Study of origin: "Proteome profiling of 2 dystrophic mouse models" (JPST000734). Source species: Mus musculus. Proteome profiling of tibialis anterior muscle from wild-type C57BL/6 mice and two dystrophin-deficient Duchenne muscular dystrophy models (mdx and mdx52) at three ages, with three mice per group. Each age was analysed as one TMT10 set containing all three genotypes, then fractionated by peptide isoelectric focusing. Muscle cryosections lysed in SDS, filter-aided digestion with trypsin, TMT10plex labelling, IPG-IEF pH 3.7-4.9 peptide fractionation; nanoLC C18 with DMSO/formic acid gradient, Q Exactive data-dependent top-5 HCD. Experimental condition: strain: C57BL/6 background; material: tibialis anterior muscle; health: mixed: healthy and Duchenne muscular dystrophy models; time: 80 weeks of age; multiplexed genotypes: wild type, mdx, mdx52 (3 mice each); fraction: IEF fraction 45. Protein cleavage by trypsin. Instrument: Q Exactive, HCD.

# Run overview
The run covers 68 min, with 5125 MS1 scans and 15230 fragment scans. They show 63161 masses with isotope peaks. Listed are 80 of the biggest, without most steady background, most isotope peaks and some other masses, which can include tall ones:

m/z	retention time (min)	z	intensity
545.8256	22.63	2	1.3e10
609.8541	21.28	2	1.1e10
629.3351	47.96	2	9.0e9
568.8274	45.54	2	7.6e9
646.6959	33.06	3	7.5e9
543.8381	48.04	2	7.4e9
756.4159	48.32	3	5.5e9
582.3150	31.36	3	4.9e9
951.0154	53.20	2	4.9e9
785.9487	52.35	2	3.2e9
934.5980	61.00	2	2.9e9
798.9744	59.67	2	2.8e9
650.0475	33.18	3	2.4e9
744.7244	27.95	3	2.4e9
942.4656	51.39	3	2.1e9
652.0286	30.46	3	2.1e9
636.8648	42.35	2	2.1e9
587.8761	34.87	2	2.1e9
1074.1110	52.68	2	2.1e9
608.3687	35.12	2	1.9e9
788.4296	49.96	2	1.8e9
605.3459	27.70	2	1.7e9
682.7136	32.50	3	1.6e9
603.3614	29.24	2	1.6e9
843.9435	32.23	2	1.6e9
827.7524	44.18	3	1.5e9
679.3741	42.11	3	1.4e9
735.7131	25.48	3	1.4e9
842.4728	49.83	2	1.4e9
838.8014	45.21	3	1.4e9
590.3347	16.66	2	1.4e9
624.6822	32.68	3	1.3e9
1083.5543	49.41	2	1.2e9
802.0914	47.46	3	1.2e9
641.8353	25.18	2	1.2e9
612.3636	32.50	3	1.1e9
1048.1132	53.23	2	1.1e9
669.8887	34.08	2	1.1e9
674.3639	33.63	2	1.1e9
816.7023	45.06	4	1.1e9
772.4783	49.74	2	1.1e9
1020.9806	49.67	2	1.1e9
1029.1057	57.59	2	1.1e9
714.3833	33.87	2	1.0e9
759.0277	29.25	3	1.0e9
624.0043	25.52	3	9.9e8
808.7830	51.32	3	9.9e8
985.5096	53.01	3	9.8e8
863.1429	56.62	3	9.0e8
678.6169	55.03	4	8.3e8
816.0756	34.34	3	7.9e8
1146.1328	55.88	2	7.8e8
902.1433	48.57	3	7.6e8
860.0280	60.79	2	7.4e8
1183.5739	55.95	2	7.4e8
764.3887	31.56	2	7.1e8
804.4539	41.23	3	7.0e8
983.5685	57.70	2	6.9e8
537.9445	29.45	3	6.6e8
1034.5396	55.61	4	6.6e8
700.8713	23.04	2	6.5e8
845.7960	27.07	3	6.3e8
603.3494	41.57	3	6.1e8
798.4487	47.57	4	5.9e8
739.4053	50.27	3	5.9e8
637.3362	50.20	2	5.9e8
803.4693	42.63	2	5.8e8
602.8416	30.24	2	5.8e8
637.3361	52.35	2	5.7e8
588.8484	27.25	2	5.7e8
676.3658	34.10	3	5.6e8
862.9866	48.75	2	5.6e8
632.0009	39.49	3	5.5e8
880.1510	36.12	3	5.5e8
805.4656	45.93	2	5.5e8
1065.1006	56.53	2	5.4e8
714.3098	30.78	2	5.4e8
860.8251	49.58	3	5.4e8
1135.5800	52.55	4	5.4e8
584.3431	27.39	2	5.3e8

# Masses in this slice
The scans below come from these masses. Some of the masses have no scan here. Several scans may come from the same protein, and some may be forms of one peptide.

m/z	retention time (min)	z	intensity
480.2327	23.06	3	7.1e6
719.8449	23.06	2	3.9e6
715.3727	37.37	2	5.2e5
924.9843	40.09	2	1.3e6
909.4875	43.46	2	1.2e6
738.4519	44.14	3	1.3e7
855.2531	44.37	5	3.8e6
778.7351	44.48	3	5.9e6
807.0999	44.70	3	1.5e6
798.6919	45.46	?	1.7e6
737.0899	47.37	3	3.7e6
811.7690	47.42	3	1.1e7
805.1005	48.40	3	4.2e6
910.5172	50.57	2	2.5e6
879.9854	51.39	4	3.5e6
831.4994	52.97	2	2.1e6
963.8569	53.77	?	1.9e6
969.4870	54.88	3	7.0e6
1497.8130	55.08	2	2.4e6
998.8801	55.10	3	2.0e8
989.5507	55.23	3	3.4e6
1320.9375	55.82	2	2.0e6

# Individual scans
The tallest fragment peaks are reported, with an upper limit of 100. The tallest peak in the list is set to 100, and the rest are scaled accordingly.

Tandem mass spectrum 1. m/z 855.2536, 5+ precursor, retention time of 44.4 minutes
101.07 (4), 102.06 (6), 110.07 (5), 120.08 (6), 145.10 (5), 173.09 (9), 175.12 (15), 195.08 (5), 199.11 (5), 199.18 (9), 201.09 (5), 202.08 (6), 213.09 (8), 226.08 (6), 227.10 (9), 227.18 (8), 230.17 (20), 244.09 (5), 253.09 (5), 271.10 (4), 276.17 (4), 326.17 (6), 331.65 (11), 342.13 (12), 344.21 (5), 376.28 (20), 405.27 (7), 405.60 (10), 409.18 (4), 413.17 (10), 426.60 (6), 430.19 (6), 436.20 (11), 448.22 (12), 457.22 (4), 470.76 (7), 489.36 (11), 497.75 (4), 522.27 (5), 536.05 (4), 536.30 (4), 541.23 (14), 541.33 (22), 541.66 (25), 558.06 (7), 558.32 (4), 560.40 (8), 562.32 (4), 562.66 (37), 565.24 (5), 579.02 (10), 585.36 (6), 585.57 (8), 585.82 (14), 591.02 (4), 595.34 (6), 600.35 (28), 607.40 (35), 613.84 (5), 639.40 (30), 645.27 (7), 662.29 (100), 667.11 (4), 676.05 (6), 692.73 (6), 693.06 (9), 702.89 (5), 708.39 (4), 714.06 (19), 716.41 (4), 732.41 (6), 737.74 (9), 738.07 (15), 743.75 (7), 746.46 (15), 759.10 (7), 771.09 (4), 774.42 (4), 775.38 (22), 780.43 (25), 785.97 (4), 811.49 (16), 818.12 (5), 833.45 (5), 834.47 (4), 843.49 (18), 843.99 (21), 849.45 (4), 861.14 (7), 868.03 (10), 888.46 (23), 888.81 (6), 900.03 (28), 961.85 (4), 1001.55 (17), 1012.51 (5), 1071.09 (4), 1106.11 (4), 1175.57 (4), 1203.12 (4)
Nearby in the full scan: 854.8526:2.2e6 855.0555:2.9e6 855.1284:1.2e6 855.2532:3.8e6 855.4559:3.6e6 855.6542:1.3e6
Identified fragments:
175.12	y1
276.17	y2
436.20	y3
565.24	y4
662.29	y5
331.65	y5++
775.38	y6
888.46	y7
1001.55	y8
639.40	b5++
426.60	b5+++
785.97	b8++
843.49	b9++
562.66	b9+++
900.03	b10++
600.35	b10+++
714.06	b13+++
1106.11	b14++
737.74	b14+++
780.43	b15+++
818.12	b16+++
861.14	b17+++
645.27	y5-NH3
834.47	b9-H2O++
145.10	internal-TA-CO
173.09	internal-TA
199.11	internal-PE-CO
199.18	internal-II-CO
201.09	internal-AE
202.08	internal-NS
226.08	internal-EN-H2O
227.10	internal-PE
227.18	internal-II
244.09	internal-EN
253.09	internal-HD
326.17	internal-DIP
342.13	internal-PED
409.18	internal-DGVH
413.17	internal-PEDA
541.23	internal-PEDAQ
101.07	imm. Q
102.06	imm. E
110.07	imm. H
230.17	tag ion
738.07	b14+++ M+1
843.99	b9++ M+1
Top hit: [TMT6plex]-K[TMT6plex]AM[Oxidation]K[TMT6plex]DGVHDIPEDAQLETAENSSVIIIPEC[Carbamidomethyl]TR via the M+2 peak
How sure: 90%
Close rivals: [TMT6plex]-K[TMT6plex]AM[Oxidation]K[TMT6plex]DGVHDIPEDAQLETAEN[Deamidated]SSVIIIPEC[Carbamidomethyl]TR via the M+1 peak - 5%
Source protein: Titin (Ttn, A2ASS6)

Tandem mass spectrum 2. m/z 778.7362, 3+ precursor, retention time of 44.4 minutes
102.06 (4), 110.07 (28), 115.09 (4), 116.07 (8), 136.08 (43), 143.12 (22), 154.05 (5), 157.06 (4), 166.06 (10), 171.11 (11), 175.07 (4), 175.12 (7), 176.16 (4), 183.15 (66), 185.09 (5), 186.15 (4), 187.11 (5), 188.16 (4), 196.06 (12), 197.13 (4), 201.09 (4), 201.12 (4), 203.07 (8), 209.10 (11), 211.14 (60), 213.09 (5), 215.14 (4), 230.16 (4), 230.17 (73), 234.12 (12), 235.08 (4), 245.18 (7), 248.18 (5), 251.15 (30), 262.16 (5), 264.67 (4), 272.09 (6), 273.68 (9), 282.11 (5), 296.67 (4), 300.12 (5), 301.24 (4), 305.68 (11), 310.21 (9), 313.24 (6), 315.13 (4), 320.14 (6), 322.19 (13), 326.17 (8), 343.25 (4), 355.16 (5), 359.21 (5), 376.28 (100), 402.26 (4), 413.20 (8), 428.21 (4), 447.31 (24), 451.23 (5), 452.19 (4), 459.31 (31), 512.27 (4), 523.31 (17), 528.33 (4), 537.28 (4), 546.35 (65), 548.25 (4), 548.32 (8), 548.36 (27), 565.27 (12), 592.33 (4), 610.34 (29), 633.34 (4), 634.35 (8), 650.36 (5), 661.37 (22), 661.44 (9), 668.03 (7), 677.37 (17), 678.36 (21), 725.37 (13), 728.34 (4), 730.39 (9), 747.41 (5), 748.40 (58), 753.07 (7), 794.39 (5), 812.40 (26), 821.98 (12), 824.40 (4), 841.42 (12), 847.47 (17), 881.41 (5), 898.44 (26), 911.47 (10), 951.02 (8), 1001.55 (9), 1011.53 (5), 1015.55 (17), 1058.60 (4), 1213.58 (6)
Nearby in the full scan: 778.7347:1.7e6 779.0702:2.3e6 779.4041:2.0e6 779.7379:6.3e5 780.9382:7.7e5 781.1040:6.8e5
Identified fragments:
376.28	y1
523.31	y2
262.16	y2++
610.34	y3
305.68	y3++
725.37	y4
812.40	y5
911.47	y6
251.15	b2
322.19	b3
451.23	b4
565.27	b5
678.36	b6
841.42	b7
898.44	b8
1011.53	b9
1213.58	b11
459.31	y2-CH4SO
230.16	y2-CH4SO++
546.35	y3-CH4SO
592.33	y3-H2O
273.68	y3-CH4SO++
296.67	y3-H2O++
661.37	y4-CH4SO
748.40	y5-CH4SO
794.39	y5-H2O
847.47	y6-CH4SO
548.25	b5-NH3
824.40	b7-NH3
881.41	b8-NH3
537.28	a5
650.36	a6
282.11	internal-SDP-H2O
300.12	internal-SDP
310.21	internal-PLV
315.13	internal-AEN
326.17	internal-DPL
413.20	internal-ISDP
428.21	internal-AENL
452.19	internal-HAEN
512.27	internal-PLVSD
102.06	imm. E
110.07	imm. H
136.08	imm. Y
230.17	tag ion
Top hit: IHAENLYGISDPLVSDSM[Oxidation]K[TMT6plex]
How sure: 99%
Source protein: Titin (Ttn, A2ASS6)

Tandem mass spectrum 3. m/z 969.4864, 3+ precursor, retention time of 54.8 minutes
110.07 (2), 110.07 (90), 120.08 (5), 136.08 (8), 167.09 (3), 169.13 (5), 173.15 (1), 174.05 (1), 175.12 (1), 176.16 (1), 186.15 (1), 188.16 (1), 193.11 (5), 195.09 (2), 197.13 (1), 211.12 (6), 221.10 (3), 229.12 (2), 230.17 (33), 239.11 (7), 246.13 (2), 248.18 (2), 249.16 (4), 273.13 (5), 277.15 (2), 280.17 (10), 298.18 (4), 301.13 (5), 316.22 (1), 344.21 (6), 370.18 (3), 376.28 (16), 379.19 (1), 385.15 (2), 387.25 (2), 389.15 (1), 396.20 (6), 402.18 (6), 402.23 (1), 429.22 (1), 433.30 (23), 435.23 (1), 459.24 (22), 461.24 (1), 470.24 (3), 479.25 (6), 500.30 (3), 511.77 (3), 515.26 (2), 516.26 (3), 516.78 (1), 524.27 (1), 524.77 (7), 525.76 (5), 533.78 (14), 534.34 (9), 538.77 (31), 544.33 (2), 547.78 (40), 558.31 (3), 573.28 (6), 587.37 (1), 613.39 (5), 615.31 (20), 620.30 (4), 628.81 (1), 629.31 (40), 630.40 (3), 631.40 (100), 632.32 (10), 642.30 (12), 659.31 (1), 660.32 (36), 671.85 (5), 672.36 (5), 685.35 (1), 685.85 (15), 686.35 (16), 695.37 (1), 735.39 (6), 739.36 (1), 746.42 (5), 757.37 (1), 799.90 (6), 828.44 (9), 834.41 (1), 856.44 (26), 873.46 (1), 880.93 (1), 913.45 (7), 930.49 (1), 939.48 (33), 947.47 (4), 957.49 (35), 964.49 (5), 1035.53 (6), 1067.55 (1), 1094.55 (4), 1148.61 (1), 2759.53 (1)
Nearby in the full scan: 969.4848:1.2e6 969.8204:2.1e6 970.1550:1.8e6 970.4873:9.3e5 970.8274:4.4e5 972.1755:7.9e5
Identified fragments:
376.28	y1
433.30	y2
534.34	y3
631.40	y4
746.42	y5
964.49	y6
1035.53	y7
1148.61	y8
344.21	b1
459.24	b2
516.26	b3
573.28	b4
660.32	b5
757.37	b6
856.44	b7
957.49	b8
1094.55	b9
547.78	b9++
629.31	b10++
685.85	b11++
735.39	b12++
799.90	b13++
613.39	y4-H2O
947.47	y6-NH3
642.30	b5-H2O
739.36	b6-H2O
939.48	b8-H2O
538.77	b9-H2O++
620.30	b10-H2O++
316.22	a1
632.32	a5
828.44	a7
169.13	internal-PV-CO
197.13	internal-PV
211.12	internal-TH-CO
221.10	internal-TH-H2O
229.12	internal-VE
239.11	internal-TH
249.16	internal-YI-CO
273.13	internal-HY-CO
277.15	internal-YI
280.17	internal-PVT-H2O
298.18	internal-PVT
301.13	internal-HY
389.15	internal-VEC[Carbamidomethyl]
402.18	internal-THY
435.23	internal-PVTH
515.26	internal-THYI
110.07	imm. H
136.08	imm. Y
230.17	tag ion
686.35	b11++ M+1
Top hit: [TMT6plex]-NDGGSPVTHYIVEC[Carbamidomethyl]LAW[Dioxidation]DPTGK[TMT6plex]
How sure: 90%
Source protein: Titin (Ttn, A2ASS6)

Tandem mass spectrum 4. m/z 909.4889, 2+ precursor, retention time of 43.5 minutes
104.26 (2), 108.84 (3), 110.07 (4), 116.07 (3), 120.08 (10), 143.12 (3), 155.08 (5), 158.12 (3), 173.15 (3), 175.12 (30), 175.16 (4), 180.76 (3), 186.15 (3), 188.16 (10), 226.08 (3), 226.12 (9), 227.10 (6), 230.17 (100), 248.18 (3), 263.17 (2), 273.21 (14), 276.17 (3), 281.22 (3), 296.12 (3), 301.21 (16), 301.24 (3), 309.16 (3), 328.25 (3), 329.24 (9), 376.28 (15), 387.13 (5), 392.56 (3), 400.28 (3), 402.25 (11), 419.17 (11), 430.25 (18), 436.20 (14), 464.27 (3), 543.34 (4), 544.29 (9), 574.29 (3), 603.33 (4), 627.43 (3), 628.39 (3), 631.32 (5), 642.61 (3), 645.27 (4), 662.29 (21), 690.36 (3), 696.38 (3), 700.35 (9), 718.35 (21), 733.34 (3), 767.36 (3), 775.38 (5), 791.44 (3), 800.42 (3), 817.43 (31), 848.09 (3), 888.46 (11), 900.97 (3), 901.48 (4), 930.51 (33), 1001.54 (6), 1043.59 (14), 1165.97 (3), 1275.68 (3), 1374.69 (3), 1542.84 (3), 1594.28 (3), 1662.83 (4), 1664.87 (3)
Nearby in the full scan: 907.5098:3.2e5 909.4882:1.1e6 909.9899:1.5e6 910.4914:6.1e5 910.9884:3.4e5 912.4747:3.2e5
Identified fragments:
175.12	y1
276.17	y2
436.20	y3
662.29	y5
775.38	y6
888.46	y7
1001.54	y8
301.21	b1
430.25	b2
544.29	b3
631.32	b4
718.35	b5
817.43	b6
930.51	b7
1043.59	b8
419.17	y3-NH3
645.27	y5-NH3
700.35	b5-H2O
273.21	a1
402.25	a2
603.33	a4
690.36	a5
900.97	p-NH3++
227.10	internal-PE
387.13	internal-PEC[Carbamidomethyl]
230.17	tag ion
901.48	p-NH3++ M+1
Top hit: [TMT6plex]-AENSSVIIIPEC[Carbamidomethyl]TR
How sure: 99%
Source protein: Titin (Ttn, A2ASS6)

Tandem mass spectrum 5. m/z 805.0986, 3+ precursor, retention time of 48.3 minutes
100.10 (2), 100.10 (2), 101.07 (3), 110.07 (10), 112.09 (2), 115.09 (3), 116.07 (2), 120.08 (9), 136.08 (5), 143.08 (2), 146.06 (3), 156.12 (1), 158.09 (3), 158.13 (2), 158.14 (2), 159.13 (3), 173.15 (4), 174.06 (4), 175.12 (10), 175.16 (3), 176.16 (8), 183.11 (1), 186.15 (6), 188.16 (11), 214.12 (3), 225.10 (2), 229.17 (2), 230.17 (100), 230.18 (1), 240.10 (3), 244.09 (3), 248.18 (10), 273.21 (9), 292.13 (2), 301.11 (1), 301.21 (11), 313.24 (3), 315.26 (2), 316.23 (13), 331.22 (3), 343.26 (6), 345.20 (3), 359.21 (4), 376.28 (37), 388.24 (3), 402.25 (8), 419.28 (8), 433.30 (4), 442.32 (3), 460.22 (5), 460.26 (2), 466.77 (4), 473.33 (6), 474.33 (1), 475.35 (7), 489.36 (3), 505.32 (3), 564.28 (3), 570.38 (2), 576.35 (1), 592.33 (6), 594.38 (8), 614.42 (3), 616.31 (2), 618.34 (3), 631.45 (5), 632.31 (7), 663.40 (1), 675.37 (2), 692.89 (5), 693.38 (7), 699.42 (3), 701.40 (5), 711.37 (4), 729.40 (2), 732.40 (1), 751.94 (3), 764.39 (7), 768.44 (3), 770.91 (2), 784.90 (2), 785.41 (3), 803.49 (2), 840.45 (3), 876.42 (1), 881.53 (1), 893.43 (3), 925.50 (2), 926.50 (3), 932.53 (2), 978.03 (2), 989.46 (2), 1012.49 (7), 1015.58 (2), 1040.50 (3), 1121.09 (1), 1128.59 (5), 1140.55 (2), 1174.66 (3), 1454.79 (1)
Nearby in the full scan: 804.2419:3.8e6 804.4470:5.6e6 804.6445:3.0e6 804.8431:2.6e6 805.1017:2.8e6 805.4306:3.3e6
Identified fragments:
376.28	y1
475.35	y2
631.45	y3
316.23	y3++
803.49	y5
932.53	y6
466.77	y6++
1174.66	y8
701.40	y10++
301.21	b1
402.25	b2
592.33	b3
693.38	b4
840.45	b5
1012.49	b7
1140.55	b8
614.42	y3-NH3
692.89	y10-NH3++
675.37	b4-H2O
273.21	a1
301.11	internal-GDQ
101.07	imm. Q
112.09	imm. R-NH3
120.08	imm. F
230.17	tag ion
Top hit: [TMT6plex]-ATW[Trp->Kynurenin]TFGDQVLEEGDRVK[TMT6plex]
How sure: 90%
Source protein: Titin (Ttn, A2ASS6)

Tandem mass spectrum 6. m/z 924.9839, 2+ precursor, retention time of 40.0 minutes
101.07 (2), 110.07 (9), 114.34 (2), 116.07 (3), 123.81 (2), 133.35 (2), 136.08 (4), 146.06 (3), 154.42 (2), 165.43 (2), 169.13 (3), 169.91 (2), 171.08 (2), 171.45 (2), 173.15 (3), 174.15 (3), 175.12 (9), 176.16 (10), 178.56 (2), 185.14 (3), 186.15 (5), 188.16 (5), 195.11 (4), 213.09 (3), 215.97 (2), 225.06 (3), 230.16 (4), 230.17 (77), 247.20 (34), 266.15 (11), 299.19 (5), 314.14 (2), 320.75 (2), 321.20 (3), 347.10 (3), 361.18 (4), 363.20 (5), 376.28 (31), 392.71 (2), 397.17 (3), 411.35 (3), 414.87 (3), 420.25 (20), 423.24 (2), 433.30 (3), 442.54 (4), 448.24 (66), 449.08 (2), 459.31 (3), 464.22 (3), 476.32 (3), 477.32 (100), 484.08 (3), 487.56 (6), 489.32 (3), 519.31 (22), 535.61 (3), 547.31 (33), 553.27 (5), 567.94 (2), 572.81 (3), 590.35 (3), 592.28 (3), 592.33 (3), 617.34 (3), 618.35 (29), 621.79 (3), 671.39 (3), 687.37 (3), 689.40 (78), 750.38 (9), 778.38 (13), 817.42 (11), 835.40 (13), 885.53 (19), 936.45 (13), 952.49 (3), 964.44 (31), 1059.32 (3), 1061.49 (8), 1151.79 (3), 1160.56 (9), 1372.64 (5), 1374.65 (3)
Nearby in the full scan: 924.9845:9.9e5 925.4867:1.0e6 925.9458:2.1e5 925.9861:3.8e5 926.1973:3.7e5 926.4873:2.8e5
Identified fragments:
376.28	y1
477.32	y2
689.40	y4
885.53	y6
448.24	b1
547.31	b2
618.35	b3
778.38	b4
835.40	b5
964.44	b6
1061.49	b7
1160.56	b8
1372.64	b10
459.31	y2-H2O
671.39	y4-H2O
420.25	a1
519.31	a2
590.35	a3
750.38	a4
936.45	a6
213.09	internal-PD
314.14	internal-PDT
347.10	internal-C[Carbamidomethyl]GE
230.17	tag ion
Top hit: [TMT6plex]-W[Dioxidation]VAC[Carbamidomethyl]GEPVPDTK[TMT6plex]
How sure: 90%
Source protein: Titin (Ttn, A2ASS6)

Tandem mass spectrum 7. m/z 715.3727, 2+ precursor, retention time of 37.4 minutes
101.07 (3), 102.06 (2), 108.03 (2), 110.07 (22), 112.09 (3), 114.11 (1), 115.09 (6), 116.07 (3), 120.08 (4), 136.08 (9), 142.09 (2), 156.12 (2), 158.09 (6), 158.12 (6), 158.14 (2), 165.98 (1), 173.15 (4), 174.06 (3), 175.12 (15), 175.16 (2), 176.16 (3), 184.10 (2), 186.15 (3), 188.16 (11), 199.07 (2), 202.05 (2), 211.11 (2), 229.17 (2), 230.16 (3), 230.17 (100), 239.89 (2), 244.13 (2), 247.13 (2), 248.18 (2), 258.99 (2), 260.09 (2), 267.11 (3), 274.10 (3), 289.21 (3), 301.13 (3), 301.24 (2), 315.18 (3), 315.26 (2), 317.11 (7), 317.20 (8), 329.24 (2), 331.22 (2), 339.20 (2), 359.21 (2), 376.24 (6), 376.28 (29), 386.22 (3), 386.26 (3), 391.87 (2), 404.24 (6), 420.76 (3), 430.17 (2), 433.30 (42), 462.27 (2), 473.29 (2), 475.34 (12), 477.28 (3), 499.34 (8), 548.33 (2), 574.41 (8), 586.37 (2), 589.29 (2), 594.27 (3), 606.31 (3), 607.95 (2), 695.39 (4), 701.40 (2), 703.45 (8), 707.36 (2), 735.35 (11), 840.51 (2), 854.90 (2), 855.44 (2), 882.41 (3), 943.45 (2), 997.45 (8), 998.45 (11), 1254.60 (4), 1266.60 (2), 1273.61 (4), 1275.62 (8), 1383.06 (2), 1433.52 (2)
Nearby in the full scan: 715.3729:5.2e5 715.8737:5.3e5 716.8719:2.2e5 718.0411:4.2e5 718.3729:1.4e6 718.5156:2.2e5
Identified fragments:
376.28	y1
433.30	y2
548.33	y3
695.39	y4
317.20	b1
404.24	b2
606.31	b3
735.35	b4
997.45	b6
386.22	b2-H2O
289.21	a1
376.24	a2
707.36	a4
102.06	imm. E
120.08	imm. F
230.17	tag ion
Top hit: [TMT6plex]-SSW[Oxidation]EFDGK[TMT6plex]
How sure: 90%
Source protein: Titin (Ttn, A2ASS6)

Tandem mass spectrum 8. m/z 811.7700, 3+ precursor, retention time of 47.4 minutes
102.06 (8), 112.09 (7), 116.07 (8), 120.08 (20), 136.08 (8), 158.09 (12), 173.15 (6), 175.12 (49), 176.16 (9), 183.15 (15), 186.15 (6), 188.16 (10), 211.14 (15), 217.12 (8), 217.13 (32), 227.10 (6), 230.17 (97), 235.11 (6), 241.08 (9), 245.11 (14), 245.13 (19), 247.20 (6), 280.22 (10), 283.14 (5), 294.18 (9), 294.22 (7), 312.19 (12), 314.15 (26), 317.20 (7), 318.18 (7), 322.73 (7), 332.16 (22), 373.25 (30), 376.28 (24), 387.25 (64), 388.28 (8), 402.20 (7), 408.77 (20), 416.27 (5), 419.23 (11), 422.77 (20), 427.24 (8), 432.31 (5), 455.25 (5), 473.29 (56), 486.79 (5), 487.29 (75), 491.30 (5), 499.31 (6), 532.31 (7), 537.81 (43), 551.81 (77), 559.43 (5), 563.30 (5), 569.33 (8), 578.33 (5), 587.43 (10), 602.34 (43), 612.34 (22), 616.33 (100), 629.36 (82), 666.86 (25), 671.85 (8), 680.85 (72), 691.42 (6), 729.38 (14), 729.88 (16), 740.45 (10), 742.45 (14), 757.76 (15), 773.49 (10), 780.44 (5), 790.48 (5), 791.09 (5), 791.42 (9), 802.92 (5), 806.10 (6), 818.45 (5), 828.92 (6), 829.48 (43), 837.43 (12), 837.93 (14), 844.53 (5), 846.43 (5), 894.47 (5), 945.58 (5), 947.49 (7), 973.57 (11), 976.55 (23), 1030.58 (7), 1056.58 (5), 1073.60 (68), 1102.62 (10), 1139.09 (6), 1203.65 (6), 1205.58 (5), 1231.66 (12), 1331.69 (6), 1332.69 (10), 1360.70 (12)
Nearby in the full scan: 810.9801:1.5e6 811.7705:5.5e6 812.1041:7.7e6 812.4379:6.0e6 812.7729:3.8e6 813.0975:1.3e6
Identified fragments:
175.12	y1
318.18	y2
419.23	y3
532.31	y4
629.36	y5
742.45	y6
829.48	y7
976.55	y8
1073.60	y9
1331.69	y11
587.43	b1
294.22	b1++
322.73	b2++
773.49	b3
387.25	b3++
844.53	b4
422.77	b4++
973.57	b5
487.29	b5++
1102.62	b6
551.81	b6++
1231.66	b7
616.33	b7++
1360.70	b8
680.85	b8++
729.38	b9++
802.92	b10++
846.43	b11++
158.09	y1-NH3
402.20	y3-NH3
612.34	y5-NH3
1056.58	y9-NH3
671.85	b8-H2O++
837.43	b11-H2O++
894.47	b12-NH3++
559.43	a1
945.58	a5
806.10	p-NH3+++
183.15	internal-LP-CO
211.14	internal-LP
217.12	internal-TE[Methyl]-CO
217.13	internal-PF-CO
227.10	internal-EP
235.11	internal-FS
245.11	internal-TE[Methyl]
245.13	internal-PF
294.18	internal-PLT-H2O
312.19	internal-PLT
314.15	internal-PFS-H2O
332.16	internal-PFS
455.25	internal-PLTE[Methyl]
102.06	imm. E
112.09	imm. R-NH3
120.08	imm. F
230.17	tag ion
729.88	b9++ M+1
837.93	b11-H2O++ M+1
Top hit: [TMT6plex]-K[TMT6plex]GEAEEEEPFSLPLTE[Methyl]R
How sure: 90%
Source protein: Titin (Ttn, A2ASS6)

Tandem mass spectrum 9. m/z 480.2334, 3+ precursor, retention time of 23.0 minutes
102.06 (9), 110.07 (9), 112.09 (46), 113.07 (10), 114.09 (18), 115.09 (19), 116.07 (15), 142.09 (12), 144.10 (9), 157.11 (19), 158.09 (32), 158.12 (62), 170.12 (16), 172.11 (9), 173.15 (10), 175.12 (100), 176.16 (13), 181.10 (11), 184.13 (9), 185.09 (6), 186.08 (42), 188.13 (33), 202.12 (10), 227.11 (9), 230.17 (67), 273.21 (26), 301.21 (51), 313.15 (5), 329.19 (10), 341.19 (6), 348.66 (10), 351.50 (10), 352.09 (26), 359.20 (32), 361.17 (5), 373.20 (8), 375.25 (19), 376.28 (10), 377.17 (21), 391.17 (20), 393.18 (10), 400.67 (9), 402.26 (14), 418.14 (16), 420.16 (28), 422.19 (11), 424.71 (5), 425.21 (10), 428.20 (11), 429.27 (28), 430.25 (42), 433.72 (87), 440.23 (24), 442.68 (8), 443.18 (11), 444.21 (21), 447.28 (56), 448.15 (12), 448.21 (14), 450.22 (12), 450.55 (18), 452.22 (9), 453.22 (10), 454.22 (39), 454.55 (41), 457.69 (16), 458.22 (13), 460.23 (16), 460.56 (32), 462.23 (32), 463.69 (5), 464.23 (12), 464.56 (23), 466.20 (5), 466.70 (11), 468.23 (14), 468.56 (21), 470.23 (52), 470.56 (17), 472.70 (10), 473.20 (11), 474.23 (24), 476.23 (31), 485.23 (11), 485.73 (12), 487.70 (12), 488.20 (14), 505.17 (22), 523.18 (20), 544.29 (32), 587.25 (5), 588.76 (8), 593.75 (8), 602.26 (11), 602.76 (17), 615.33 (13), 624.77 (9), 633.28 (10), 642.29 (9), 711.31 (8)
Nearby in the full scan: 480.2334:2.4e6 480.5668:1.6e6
Identified fragments:
175.12	y1
359.20	y3
348.66	y6++
448.21	y9++
301.21	b1
430.25	b2
544.29	b3
615.33	b4
157.11	y1-H2O
158.09	y1-NH3
341.19	y3-H2O
273.21	a1
402.26	a2
474.23	p-H2O+++
352.09	internal-E[Cation:K]PS
102.06	imm. E
112.09	imm. R-NH3
230.17	tag ion
Top hit: [TMT6plex]-AENAAGIGEPSR, carrying a potassium ion in place of a proton (+37.956 Da) at an undetermined site
How sure: 90%
Source protein: Titin (Ttn, A2ASS6)

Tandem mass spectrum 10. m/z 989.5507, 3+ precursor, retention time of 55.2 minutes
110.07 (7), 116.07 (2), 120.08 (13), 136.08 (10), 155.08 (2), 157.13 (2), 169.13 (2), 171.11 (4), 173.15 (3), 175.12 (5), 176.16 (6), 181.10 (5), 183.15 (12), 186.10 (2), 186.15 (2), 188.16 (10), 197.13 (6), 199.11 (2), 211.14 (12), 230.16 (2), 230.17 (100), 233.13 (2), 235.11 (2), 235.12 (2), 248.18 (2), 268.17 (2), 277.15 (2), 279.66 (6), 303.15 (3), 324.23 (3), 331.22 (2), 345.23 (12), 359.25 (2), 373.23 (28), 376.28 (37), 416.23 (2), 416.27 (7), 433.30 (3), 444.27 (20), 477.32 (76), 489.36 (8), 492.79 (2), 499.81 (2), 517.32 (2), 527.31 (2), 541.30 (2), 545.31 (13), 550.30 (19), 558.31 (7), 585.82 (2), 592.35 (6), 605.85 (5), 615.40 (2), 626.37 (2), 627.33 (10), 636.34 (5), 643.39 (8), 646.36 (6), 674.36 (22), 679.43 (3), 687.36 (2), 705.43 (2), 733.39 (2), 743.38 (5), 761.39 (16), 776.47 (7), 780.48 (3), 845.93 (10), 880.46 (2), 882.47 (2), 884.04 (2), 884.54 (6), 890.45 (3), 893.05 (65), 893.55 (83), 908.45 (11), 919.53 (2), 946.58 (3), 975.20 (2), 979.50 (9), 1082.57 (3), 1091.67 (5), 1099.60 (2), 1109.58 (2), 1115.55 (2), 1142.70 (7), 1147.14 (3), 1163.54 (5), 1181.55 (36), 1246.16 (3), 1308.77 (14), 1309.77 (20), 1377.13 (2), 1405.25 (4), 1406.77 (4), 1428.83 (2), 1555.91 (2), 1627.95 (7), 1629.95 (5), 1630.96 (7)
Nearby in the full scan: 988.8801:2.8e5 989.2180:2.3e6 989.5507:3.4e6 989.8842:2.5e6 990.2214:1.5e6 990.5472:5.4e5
Identified fragments:
376.28	y1
489.36	y2
679.43	y3
780.48	y4
1091.67	y7
279.66	b3++
687.36	b4
492.79	b7++
1099.60	b8
550.30	b8++
585.82	b9++
636.34	b10++
359.25	y1-NH3
541.30	b3-NH3
1082.57	b8-NH3
627.33	b10-H2O++
136.08	imm. Y
230.17	tag ion
Top hit: [TMT6plex]-RGDEIALDATISGSPYPTITW[Trp->Kynurenin]IK[TMT6plex]
How sure: 90%
Source protein: Titin (Ttn, A2ASS6)

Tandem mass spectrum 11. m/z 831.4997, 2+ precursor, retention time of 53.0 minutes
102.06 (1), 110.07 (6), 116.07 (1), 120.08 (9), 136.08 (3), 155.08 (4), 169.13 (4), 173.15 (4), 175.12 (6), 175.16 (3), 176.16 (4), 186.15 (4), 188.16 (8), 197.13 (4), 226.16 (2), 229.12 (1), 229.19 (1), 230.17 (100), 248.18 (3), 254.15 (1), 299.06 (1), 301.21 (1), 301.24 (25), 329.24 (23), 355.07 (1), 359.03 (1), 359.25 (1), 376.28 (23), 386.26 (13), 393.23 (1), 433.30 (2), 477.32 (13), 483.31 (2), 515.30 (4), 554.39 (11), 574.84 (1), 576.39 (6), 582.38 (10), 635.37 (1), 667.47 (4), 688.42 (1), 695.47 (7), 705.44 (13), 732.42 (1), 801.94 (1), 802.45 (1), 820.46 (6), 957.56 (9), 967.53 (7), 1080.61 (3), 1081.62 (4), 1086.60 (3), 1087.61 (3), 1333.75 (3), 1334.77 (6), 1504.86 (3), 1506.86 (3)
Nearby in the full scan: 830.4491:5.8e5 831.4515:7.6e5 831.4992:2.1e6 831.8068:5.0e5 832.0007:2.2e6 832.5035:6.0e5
Identified fragments:
376.28	y1
477.32	y2
576.39	y3
705.44	y4
820.46	y5
967.53	y6
1080.61	y7
1333.75	y10
329.24	b1
386.26	b2
483.31	b3
582.38	b4
695.47	b5
957.56	b7
1086.60	b8
359.25	y1-NH3
802.45	y5-H2O
301.24	a1
554.39	a4
667.47	a5
155.08	internal-GP
169.13	internal-PV-CO
197.13	internal-PV
229.12	internal-EV
254.15	internal-GPV
102.06	imm. E
120.08	imm. F
230.17	tag ion
1081.62	y7 M+1
1087.61	b8 M+1
Top hit: [TMT6plex]-VGPVIFDEVTK[TMT6plex]
How sure: 99%
Source protein: Titin (Ttn, A2ASS6)

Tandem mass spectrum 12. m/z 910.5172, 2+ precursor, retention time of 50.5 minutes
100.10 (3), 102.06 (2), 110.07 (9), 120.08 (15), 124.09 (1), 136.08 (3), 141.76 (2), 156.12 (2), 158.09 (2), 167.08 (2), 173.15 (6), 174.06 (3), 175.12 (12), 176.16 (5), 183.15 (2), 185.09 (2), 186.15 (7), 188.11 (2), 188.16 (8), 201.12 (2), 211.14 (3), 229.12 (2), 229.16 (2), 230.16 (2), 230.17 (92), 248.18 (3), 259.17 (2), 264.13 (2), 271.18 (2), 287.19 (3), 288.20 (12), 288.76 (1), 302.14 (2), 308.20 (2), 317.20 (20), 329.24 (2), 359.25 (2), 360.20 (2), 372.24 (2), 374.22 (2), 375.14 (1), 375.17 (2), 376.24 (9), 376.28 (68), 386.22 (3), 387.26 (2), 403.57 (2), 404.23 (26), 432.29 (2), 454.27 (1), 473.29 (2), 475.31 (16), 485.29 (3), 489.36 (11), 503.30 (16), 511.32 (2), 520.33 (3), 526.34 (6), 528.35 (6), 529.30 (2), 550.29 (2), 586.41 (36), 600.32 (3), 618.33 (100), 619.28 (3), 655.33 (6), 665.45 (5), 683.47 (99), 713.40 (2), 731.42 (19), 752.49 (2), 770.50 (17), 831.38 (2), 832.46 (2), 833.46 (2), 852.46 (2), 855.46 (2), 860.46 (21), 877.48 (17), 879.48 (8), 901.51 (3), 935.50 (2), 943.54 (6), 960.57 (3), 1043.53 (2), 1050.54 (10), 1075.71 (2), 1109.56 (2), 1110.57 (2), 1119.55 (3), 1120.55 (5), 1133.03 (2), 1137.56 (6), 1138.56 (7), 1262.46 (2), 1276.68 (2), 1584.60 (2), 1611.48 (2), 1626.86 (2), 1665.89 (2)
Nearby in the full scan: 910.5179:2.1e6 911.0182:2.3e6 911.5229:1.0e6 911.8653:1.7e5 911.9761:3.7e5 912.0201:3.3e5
Identified fragments:
376.28	y1
489.36	y2
586.41	y3
683.47	y4
770.50	y5
960.57	y6
317.20	b1
404.23	b2
503.30	b3
618.33	b4
731.42	b5
860.46	b6
1050.54	b7
1137.56	b8
359.25	y1-NH3
665.45	y4-H2O
752.49	y5-H2O
943.54	y6-NH3
386.22	b2-H2O
485.29	b3-H2O
600.32	b4-H2O
713.40	b5-H2O
1119.55	b8-H2O
376.24	a2
475.31	a3
832.46	a6
1109.56	a8
901.51	p-H2O++
167.08	internal-SP-H2O
183.15	internal-PL-CO
185.09	internal-SP
201.12	internal-DL-CO
211.14	internal-PL
229.12	internal-DL
302.14	internal-SVD
308.20	internal-PPL
375.17	internal-W[Trp->Kynurenin]SP
102.06	imm. E
230.17	tag ion
1110.57	a8 M+1
1138.56	b8 M+1
Top hit: [TMT6plex]-SSVDLEW[Trp->Kynurenin]SPPLK[TMT6plex]
How sure: 90%
Source protein: Titin (Ttn, A2ASS6)

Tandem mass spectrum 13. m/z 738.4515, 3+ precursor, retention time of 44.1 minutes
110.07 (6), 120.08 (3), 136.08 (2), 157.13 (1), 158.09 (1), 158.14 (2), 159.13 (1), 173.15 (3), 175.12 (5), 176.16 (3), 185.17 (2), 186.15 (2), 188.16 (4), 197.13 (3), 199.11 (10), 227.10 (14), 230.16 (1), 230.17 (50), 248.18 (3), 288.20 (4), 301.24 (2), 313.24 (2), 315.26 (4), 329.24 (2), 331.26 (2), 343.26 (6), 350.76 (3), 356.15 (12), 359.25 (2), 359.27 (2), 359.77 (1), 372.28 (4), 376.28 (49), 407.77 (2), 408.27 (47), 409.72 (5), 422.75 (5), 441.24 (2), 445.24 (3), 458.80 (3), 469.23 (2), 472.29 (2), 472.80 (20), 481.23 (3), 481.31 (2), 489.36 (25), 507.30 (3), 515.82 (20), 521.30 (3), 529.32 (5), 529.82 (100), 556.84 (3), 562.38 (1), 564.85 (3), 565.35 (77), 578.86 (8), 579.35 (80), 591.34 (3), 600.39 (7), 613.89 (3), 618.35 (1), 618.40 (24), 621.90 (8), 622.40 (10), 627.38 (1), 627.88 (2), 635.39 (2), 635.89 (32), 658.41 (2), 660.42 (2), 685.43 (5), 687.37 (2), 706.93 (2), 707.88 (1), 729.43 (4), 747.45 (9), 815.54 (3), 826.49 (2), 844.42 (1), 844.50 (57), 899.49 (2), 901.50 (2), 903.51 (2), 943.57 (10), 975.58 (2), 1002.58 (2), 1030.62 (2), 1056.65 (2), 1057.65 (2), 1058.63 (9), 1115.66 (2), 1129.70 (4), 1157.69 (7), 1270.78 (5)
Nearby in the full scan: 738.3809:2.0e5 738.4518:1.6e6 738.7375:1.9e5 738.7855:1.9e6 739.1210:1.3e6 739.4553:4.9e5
Identified fragments:
376.28	y1
489.36	y2
618.40	y3
747.45	y4
844.50	y5
422.75	y5++
943.57	y6
1056.65	y7
343.26	b1
350.76	b2++
815.54	b3
408.27	b3++
472.80	b4++
1058.63	b5
529.82	b5++
1157.69	b6
579.35	b6++
1270.78	b7
635.89	b7++
685.43	b8++
359.25	y1-NH3
600.39	y3-H2O
729.43	y4-H2O
826.49	y5-H2O
521.30	b5-NH3++
627.38	b7-NH3++
315.26	a1
1129.70	a6
197.13	internal-VP
199.11	internal-PE-CO
227.10	internal-PE
356.15	internal-PEE
469.23	internal-PEEI
230.17	tag ion
1057.65	y7 M+1
Top hit: [TMT6plex]-IK[TMT6plex]DENVIVPEEIK[TMT6plex]
How sure: 99%
Source protein: Titin (Ttn, A2ASS6)

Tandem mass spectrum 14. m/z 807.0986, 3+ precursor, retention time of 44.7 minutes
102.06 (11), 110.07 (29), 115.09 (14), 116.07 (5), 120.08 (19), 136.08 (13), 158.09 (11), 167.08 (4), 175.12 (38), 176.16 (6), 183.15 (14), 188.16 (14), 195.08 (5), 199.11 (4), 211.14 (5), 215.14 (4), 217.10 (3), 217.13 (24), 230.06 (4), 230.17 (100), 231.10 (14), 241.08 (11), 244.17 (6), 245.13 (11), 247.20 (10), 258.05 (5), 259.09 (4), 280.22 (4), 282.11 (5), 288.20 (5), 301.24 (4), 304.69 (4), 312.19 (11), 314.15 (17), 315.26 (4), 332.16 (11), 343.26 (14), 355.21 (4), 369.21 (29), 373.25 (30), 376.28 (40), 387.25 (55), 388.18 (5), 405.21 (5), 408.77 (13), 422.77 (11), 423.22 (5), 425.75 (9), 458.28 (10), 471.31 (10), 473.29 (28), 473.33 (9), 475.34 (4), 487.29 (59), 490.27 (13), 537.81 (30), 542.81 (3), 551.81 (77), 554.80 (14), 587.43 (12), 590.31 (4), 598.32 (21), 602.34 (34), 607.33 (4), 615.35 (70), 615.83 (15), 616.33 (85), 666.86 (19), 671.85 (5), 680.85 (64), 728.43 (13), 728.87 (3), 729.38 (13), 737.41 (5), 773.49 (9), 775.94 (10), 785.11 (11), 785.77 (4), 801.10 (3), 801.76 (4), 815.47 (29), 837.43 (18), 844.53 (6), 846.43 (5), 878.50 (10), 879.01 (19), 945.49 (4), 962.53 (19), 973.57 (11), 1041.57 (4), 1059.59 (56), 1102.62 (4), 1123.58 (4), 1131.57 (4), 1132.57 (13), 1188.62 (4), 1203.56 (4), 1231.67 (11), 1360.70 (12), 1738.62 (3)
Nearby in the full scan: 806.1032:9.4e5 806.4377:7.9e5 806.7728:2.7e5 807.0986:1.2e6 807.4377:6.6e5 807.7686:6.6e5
Compared with scan 8, this peptide measures about 14.01 Da lighter. Recurring here: scan 8's b6++, b7, b7++, b8, b8++, b9++, b11++ and y1. Moved by the same mass: scan 8's y3 to 405.21, y5 to 615.35, y6 to 728.43, y7 to 815.47, y8 to 962.53.
Identified fragments:
175.12	y1
405.21	y3
615.35	y5
728.43	y6
815.47	y7
962.53	y8
1059.59	y9
1188.62	y10
587.43	b1
773.49	b3
387.25	b3++
844.53	b4
422.77	b4++
973.57	b5
487.29	b5++
1102.62	b6
551.81	b6++
1231.67	b7
616.33	b7++
1360.70	b8
680.85	b8++
729.38	b9++
846.43	b11++
158.09	y1-NH3
388.18	y3-NH3
598.32	y5-NH3
1041.57	y9-H2O
542.81	b6-H2O++
607.33	b7-H2O++
671.85	b8-H2O++
837.43	b11-H2O++
801.10	p-H2O+++
183.15	internal-LP-CO
211.14	internal-LP
215.14	internal-LT
217.13	internal-PF-CO
231.10	internal-TE
241.08	internal-EE-H2O
245.13	internal-PF
259.09	internal-EE
312.19	internal-PLT
314.15	internal-PFS-H2O
332.16	internal-PFS
102.06	imm. E
120.08	imm. F
230.17	tag ion
Top hit: [TMT6plex]-K[TMT6plex]GEAEEEEPFSLPLTER
How sure: 99%
Source protein: Titin (Ttn, A2ASS6)

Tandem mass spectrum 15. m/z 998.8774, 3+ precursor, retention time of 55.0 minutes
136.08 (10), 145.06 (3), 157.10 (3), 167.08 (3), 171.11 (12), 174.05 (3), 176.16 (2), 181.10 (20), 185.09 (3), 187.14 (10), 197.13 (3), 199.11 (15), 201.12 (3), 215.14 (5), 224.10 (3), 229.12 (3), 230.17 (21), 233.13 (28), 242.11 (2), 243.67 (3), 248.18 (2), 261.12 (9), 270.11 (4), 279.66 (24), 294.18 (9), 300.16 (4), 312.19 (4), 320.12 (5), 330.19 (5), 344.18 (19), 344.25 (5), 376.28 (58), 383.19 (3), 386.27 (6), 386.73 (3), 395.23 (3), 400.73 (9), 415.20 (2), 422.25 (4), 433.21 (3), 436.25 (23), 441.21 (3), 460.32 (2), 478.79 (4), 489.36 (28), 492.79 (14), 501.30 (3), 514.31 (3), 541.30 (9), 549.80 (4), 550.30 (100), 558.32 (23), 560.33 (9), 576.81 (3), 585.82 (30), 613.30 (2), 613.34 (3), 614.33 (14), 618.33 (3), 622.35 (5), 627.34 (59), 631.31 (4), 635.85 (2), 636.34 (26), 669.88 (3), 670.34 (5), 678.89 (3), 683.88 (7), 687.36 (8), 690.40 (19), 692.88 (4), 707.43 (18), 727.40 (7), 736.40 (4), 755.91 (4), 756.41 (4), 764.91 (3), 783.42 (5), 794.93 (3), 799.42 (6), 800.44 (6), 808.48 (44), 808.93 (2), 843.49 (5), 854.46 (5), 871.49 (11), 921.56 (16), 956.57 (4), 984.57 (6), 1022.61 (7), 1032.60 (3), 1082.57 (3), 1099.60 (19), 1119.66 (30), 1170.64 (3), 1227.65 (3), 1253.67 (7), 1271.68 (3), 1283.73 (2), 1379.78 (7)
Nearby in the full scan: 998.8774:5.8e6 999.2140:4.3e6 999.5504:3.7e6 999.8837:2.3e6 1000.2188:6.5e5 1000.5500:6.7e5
Relative to scan 10, the neutral mass is about 27.98 Da heavier. Recurring here: scan 10's b4, b7++, b8, b8++, b9++, b10++, y1 and y2. Shifted by that mass: scan 10's y3 to 707.43, y7 to 1119.66.
Identified fragments:
376.28	y1
489.36	y2
707.43	y3
808.48	y4
921.56	y5
1022.61	y6
1119.66	y7
560.33	y7++
1379.78	y9
386.27	b1
558.32	b3
279.66	b3++
687.36	b4
344.18	b4++
800.44	b5
400.73	b5++
871.49	b6
436.25	b6++
984.57	b7
492.79	b7++
1099.60	b8
550.30	b8++
1170.64	b9
585.82	b9++
1271.68	b10
636.34	b10++
692.88	b11++
736.40	b12++
764.91	b13++
541.30	b3-NH3
670.34	b4-NH3
783.42	b5-NH3
854.46	b6-NH3
1082.57	b8-NH3
576.81	b9-H2O++
1253.67	b10-H2O
627.34	b10-H2O++
683.88	b11-H2O++
727.40	b12-H2O++
755.91	b13-H2O++
799.42	b14-H2O++
843.49	a6
956.57	a7
145.06	internal-SG
157.10	internal-SP-CO
167.08	internal-SP-H2O
171.11	internal-PT-CO
181.10	internal-PT-H2O
185.09	internal-SP
187.14	internal-TI-CO
197.13	internal-TI-H2O
199.11	internal-PT
201.12	internal-IS
215.14	internal-TI
224.10	internal-GSP-H2O
229.12	internal-LD
233.13	internal-PY-CO
242.11	internal-GSP
261.12	internal-PY
294.18	internal-PTI-H2O
300.16	internal-ALD
312.19	internal-PTI
320.12	internal-TW[Dioxidation]
415.20	internal-ITW[Dioxidation]-H2O
433.21	internal-ITW[Dioxidation]
631.31	internal-PTITW[Dioxidation]
136.08	imm. Y
230.17	tag ion
756.41	b13-H2O++ M+1
Top hit: [TMT6plex]-RGDEIALDATISGSPYPTITW[Dioxidation]IK[TMT6plex]
How sure: 90%
Source protein: Titin (Ttn, A2ASS6)

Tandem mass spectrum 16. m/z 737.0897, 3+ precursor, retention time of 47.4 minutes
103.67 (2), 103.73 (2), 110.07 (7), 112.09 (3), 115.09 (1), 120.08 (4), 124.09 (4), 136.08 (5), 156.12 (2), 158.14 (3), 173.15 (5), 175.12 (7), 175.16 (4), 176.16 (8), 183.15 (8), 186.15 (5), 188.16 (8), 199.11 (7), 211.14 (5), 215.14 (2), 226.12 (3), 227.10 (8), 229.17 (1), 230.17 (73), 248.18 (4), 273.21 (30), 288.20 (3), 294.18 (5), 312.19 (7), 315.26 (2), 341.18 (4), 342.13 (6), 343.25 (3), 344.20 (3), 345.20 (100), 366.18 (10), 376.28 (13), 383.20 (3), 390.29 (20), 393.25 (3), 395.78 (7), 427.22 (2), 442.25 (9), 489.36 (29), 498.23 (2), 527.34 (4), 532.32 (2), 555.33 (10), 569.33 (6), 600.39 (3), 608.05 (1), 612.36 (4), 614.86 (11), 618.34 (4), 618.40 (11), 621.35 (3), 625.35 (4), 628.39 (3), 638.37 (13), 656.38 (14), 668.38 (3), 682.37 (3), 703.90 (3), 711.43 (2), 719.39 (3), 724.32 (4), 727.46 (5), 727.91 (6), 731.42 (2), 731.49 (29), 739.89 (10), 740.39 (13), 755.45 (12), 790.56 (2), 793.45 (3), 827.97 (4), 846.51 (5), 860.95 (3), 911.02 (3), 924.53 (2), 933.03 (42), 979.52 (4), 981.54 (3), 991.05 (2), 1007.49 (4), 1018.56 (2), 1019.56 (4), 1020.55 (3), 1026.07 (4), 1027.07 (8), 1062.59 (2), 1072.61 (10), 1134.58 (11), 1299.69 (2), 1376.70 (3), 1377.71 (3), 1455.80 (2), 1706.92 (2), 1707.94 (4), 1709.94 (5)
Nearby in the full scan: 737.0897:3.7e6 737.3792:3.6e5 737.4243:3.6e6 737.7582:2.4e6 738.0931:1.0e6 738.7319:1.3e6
Identified fragments: none
Top hit: not identified

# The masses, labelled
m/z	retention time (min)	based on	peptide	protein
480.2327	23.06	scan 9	[TMT6plex]-AENAAGIGEPSR with a potassium ion in place of a proton (+37.956 Da) (unlocalised)	Ttn
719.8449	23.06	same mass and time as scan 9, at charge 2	[TMT6plex]-AENAAGIGEPSR and a potassium ion in place of a proton (+37.956 Da), position not fixed by the fragments	Ttn
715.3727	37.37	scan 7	[TMT6plex]-SSW[Oxidation]EFDGK[TMT6plex]	Ttn
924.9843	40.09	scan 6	[TMT6plex]-W[Dioxidation]VAC[Carbamidomethyl]GEPVPDTK[TMT6plex]	Ttn
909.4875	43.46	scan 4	[TMT6plex]-AENSSVIIIPEC[Carbamidomethyl]TR	Ttn
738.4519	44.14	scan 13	[TMT6plex]-IK[TMT6plex]DENVIVPEEIK[TMT6plex]	Ttn
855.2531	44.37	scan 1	[TMT6plex]-K[TMT6plex]AM[Oxidation]K[TMT6plex]DGVHDIPEDAQLETAENSSVIIIPEC[Carbamidomethyl]TR via the M+2 peak	Ttn
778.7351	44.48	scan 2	IHAENLYGISDPLVSDSM[Oxidation]K[TMT6plex]	Ttn
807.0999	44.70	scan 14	[TMT6plex]-K[TMT6plex]GEAEEEEPFSLPLTER	Ttn
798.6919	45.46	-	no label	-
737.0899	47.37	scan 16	no label	-
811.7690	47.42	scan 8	[TMT6plex]-K[TMT6plex]GEAEEEEPFSLPLTE[Methyl]R	Ttn
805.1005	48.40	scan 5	[TMT6plex]-ATW[Trp->Kynurenin]TFGDQVLEEGDRVK[TMT6plex]	Ttn
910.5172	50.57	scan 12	[TMT6plex]-SSVDLEW[Trp->Kynurenin]SPPLK[TMT6plex]	Ttn
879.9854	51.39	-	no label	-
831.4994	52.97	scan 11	[TMT6plex]-VGPVIFDEVTK[TMT6plex]	Ttn
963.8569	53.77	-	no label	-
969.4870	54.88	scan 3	[TMT6plex]-NDGGSPVTHYIVEC[Carbamidomethyl]LAW[Dioxidation]DPTGK[TMT6plex]	Ttn
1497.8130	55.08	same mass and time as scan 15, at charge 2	[TMT6plex]-RGDEIALDATISGSPYPTITW[Dioxidation]IK[TMT6plex]	Ttn
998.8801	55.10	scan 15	[TMT6plex]-RGDEIALDATISGSPYPTITW[Dioxidation]IK[TMT6plex]	Ttn
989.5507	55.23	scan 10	[TMT6plex]-RGDEIALDATISGSPYPTITW[Trp->Kynurenin]IK[TMT6plex]	Ttn
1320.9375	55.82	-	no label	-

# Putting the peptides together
- Scans 1, 2, 3, 4, 5, 6, 7, 8, 9, 10, 11, 12, 13, 14 and 15: 13 peptides of Titin (Ttn, A2ASS6). These scans cover residues 15215-15231, 15423-15434, 16445-16456, 16482-16515, 16526-16542, 17631-17638, 17641-17672, 17826-17847, 18224-18235, 18705-18715 and 18775-18793 of its 35213 residues.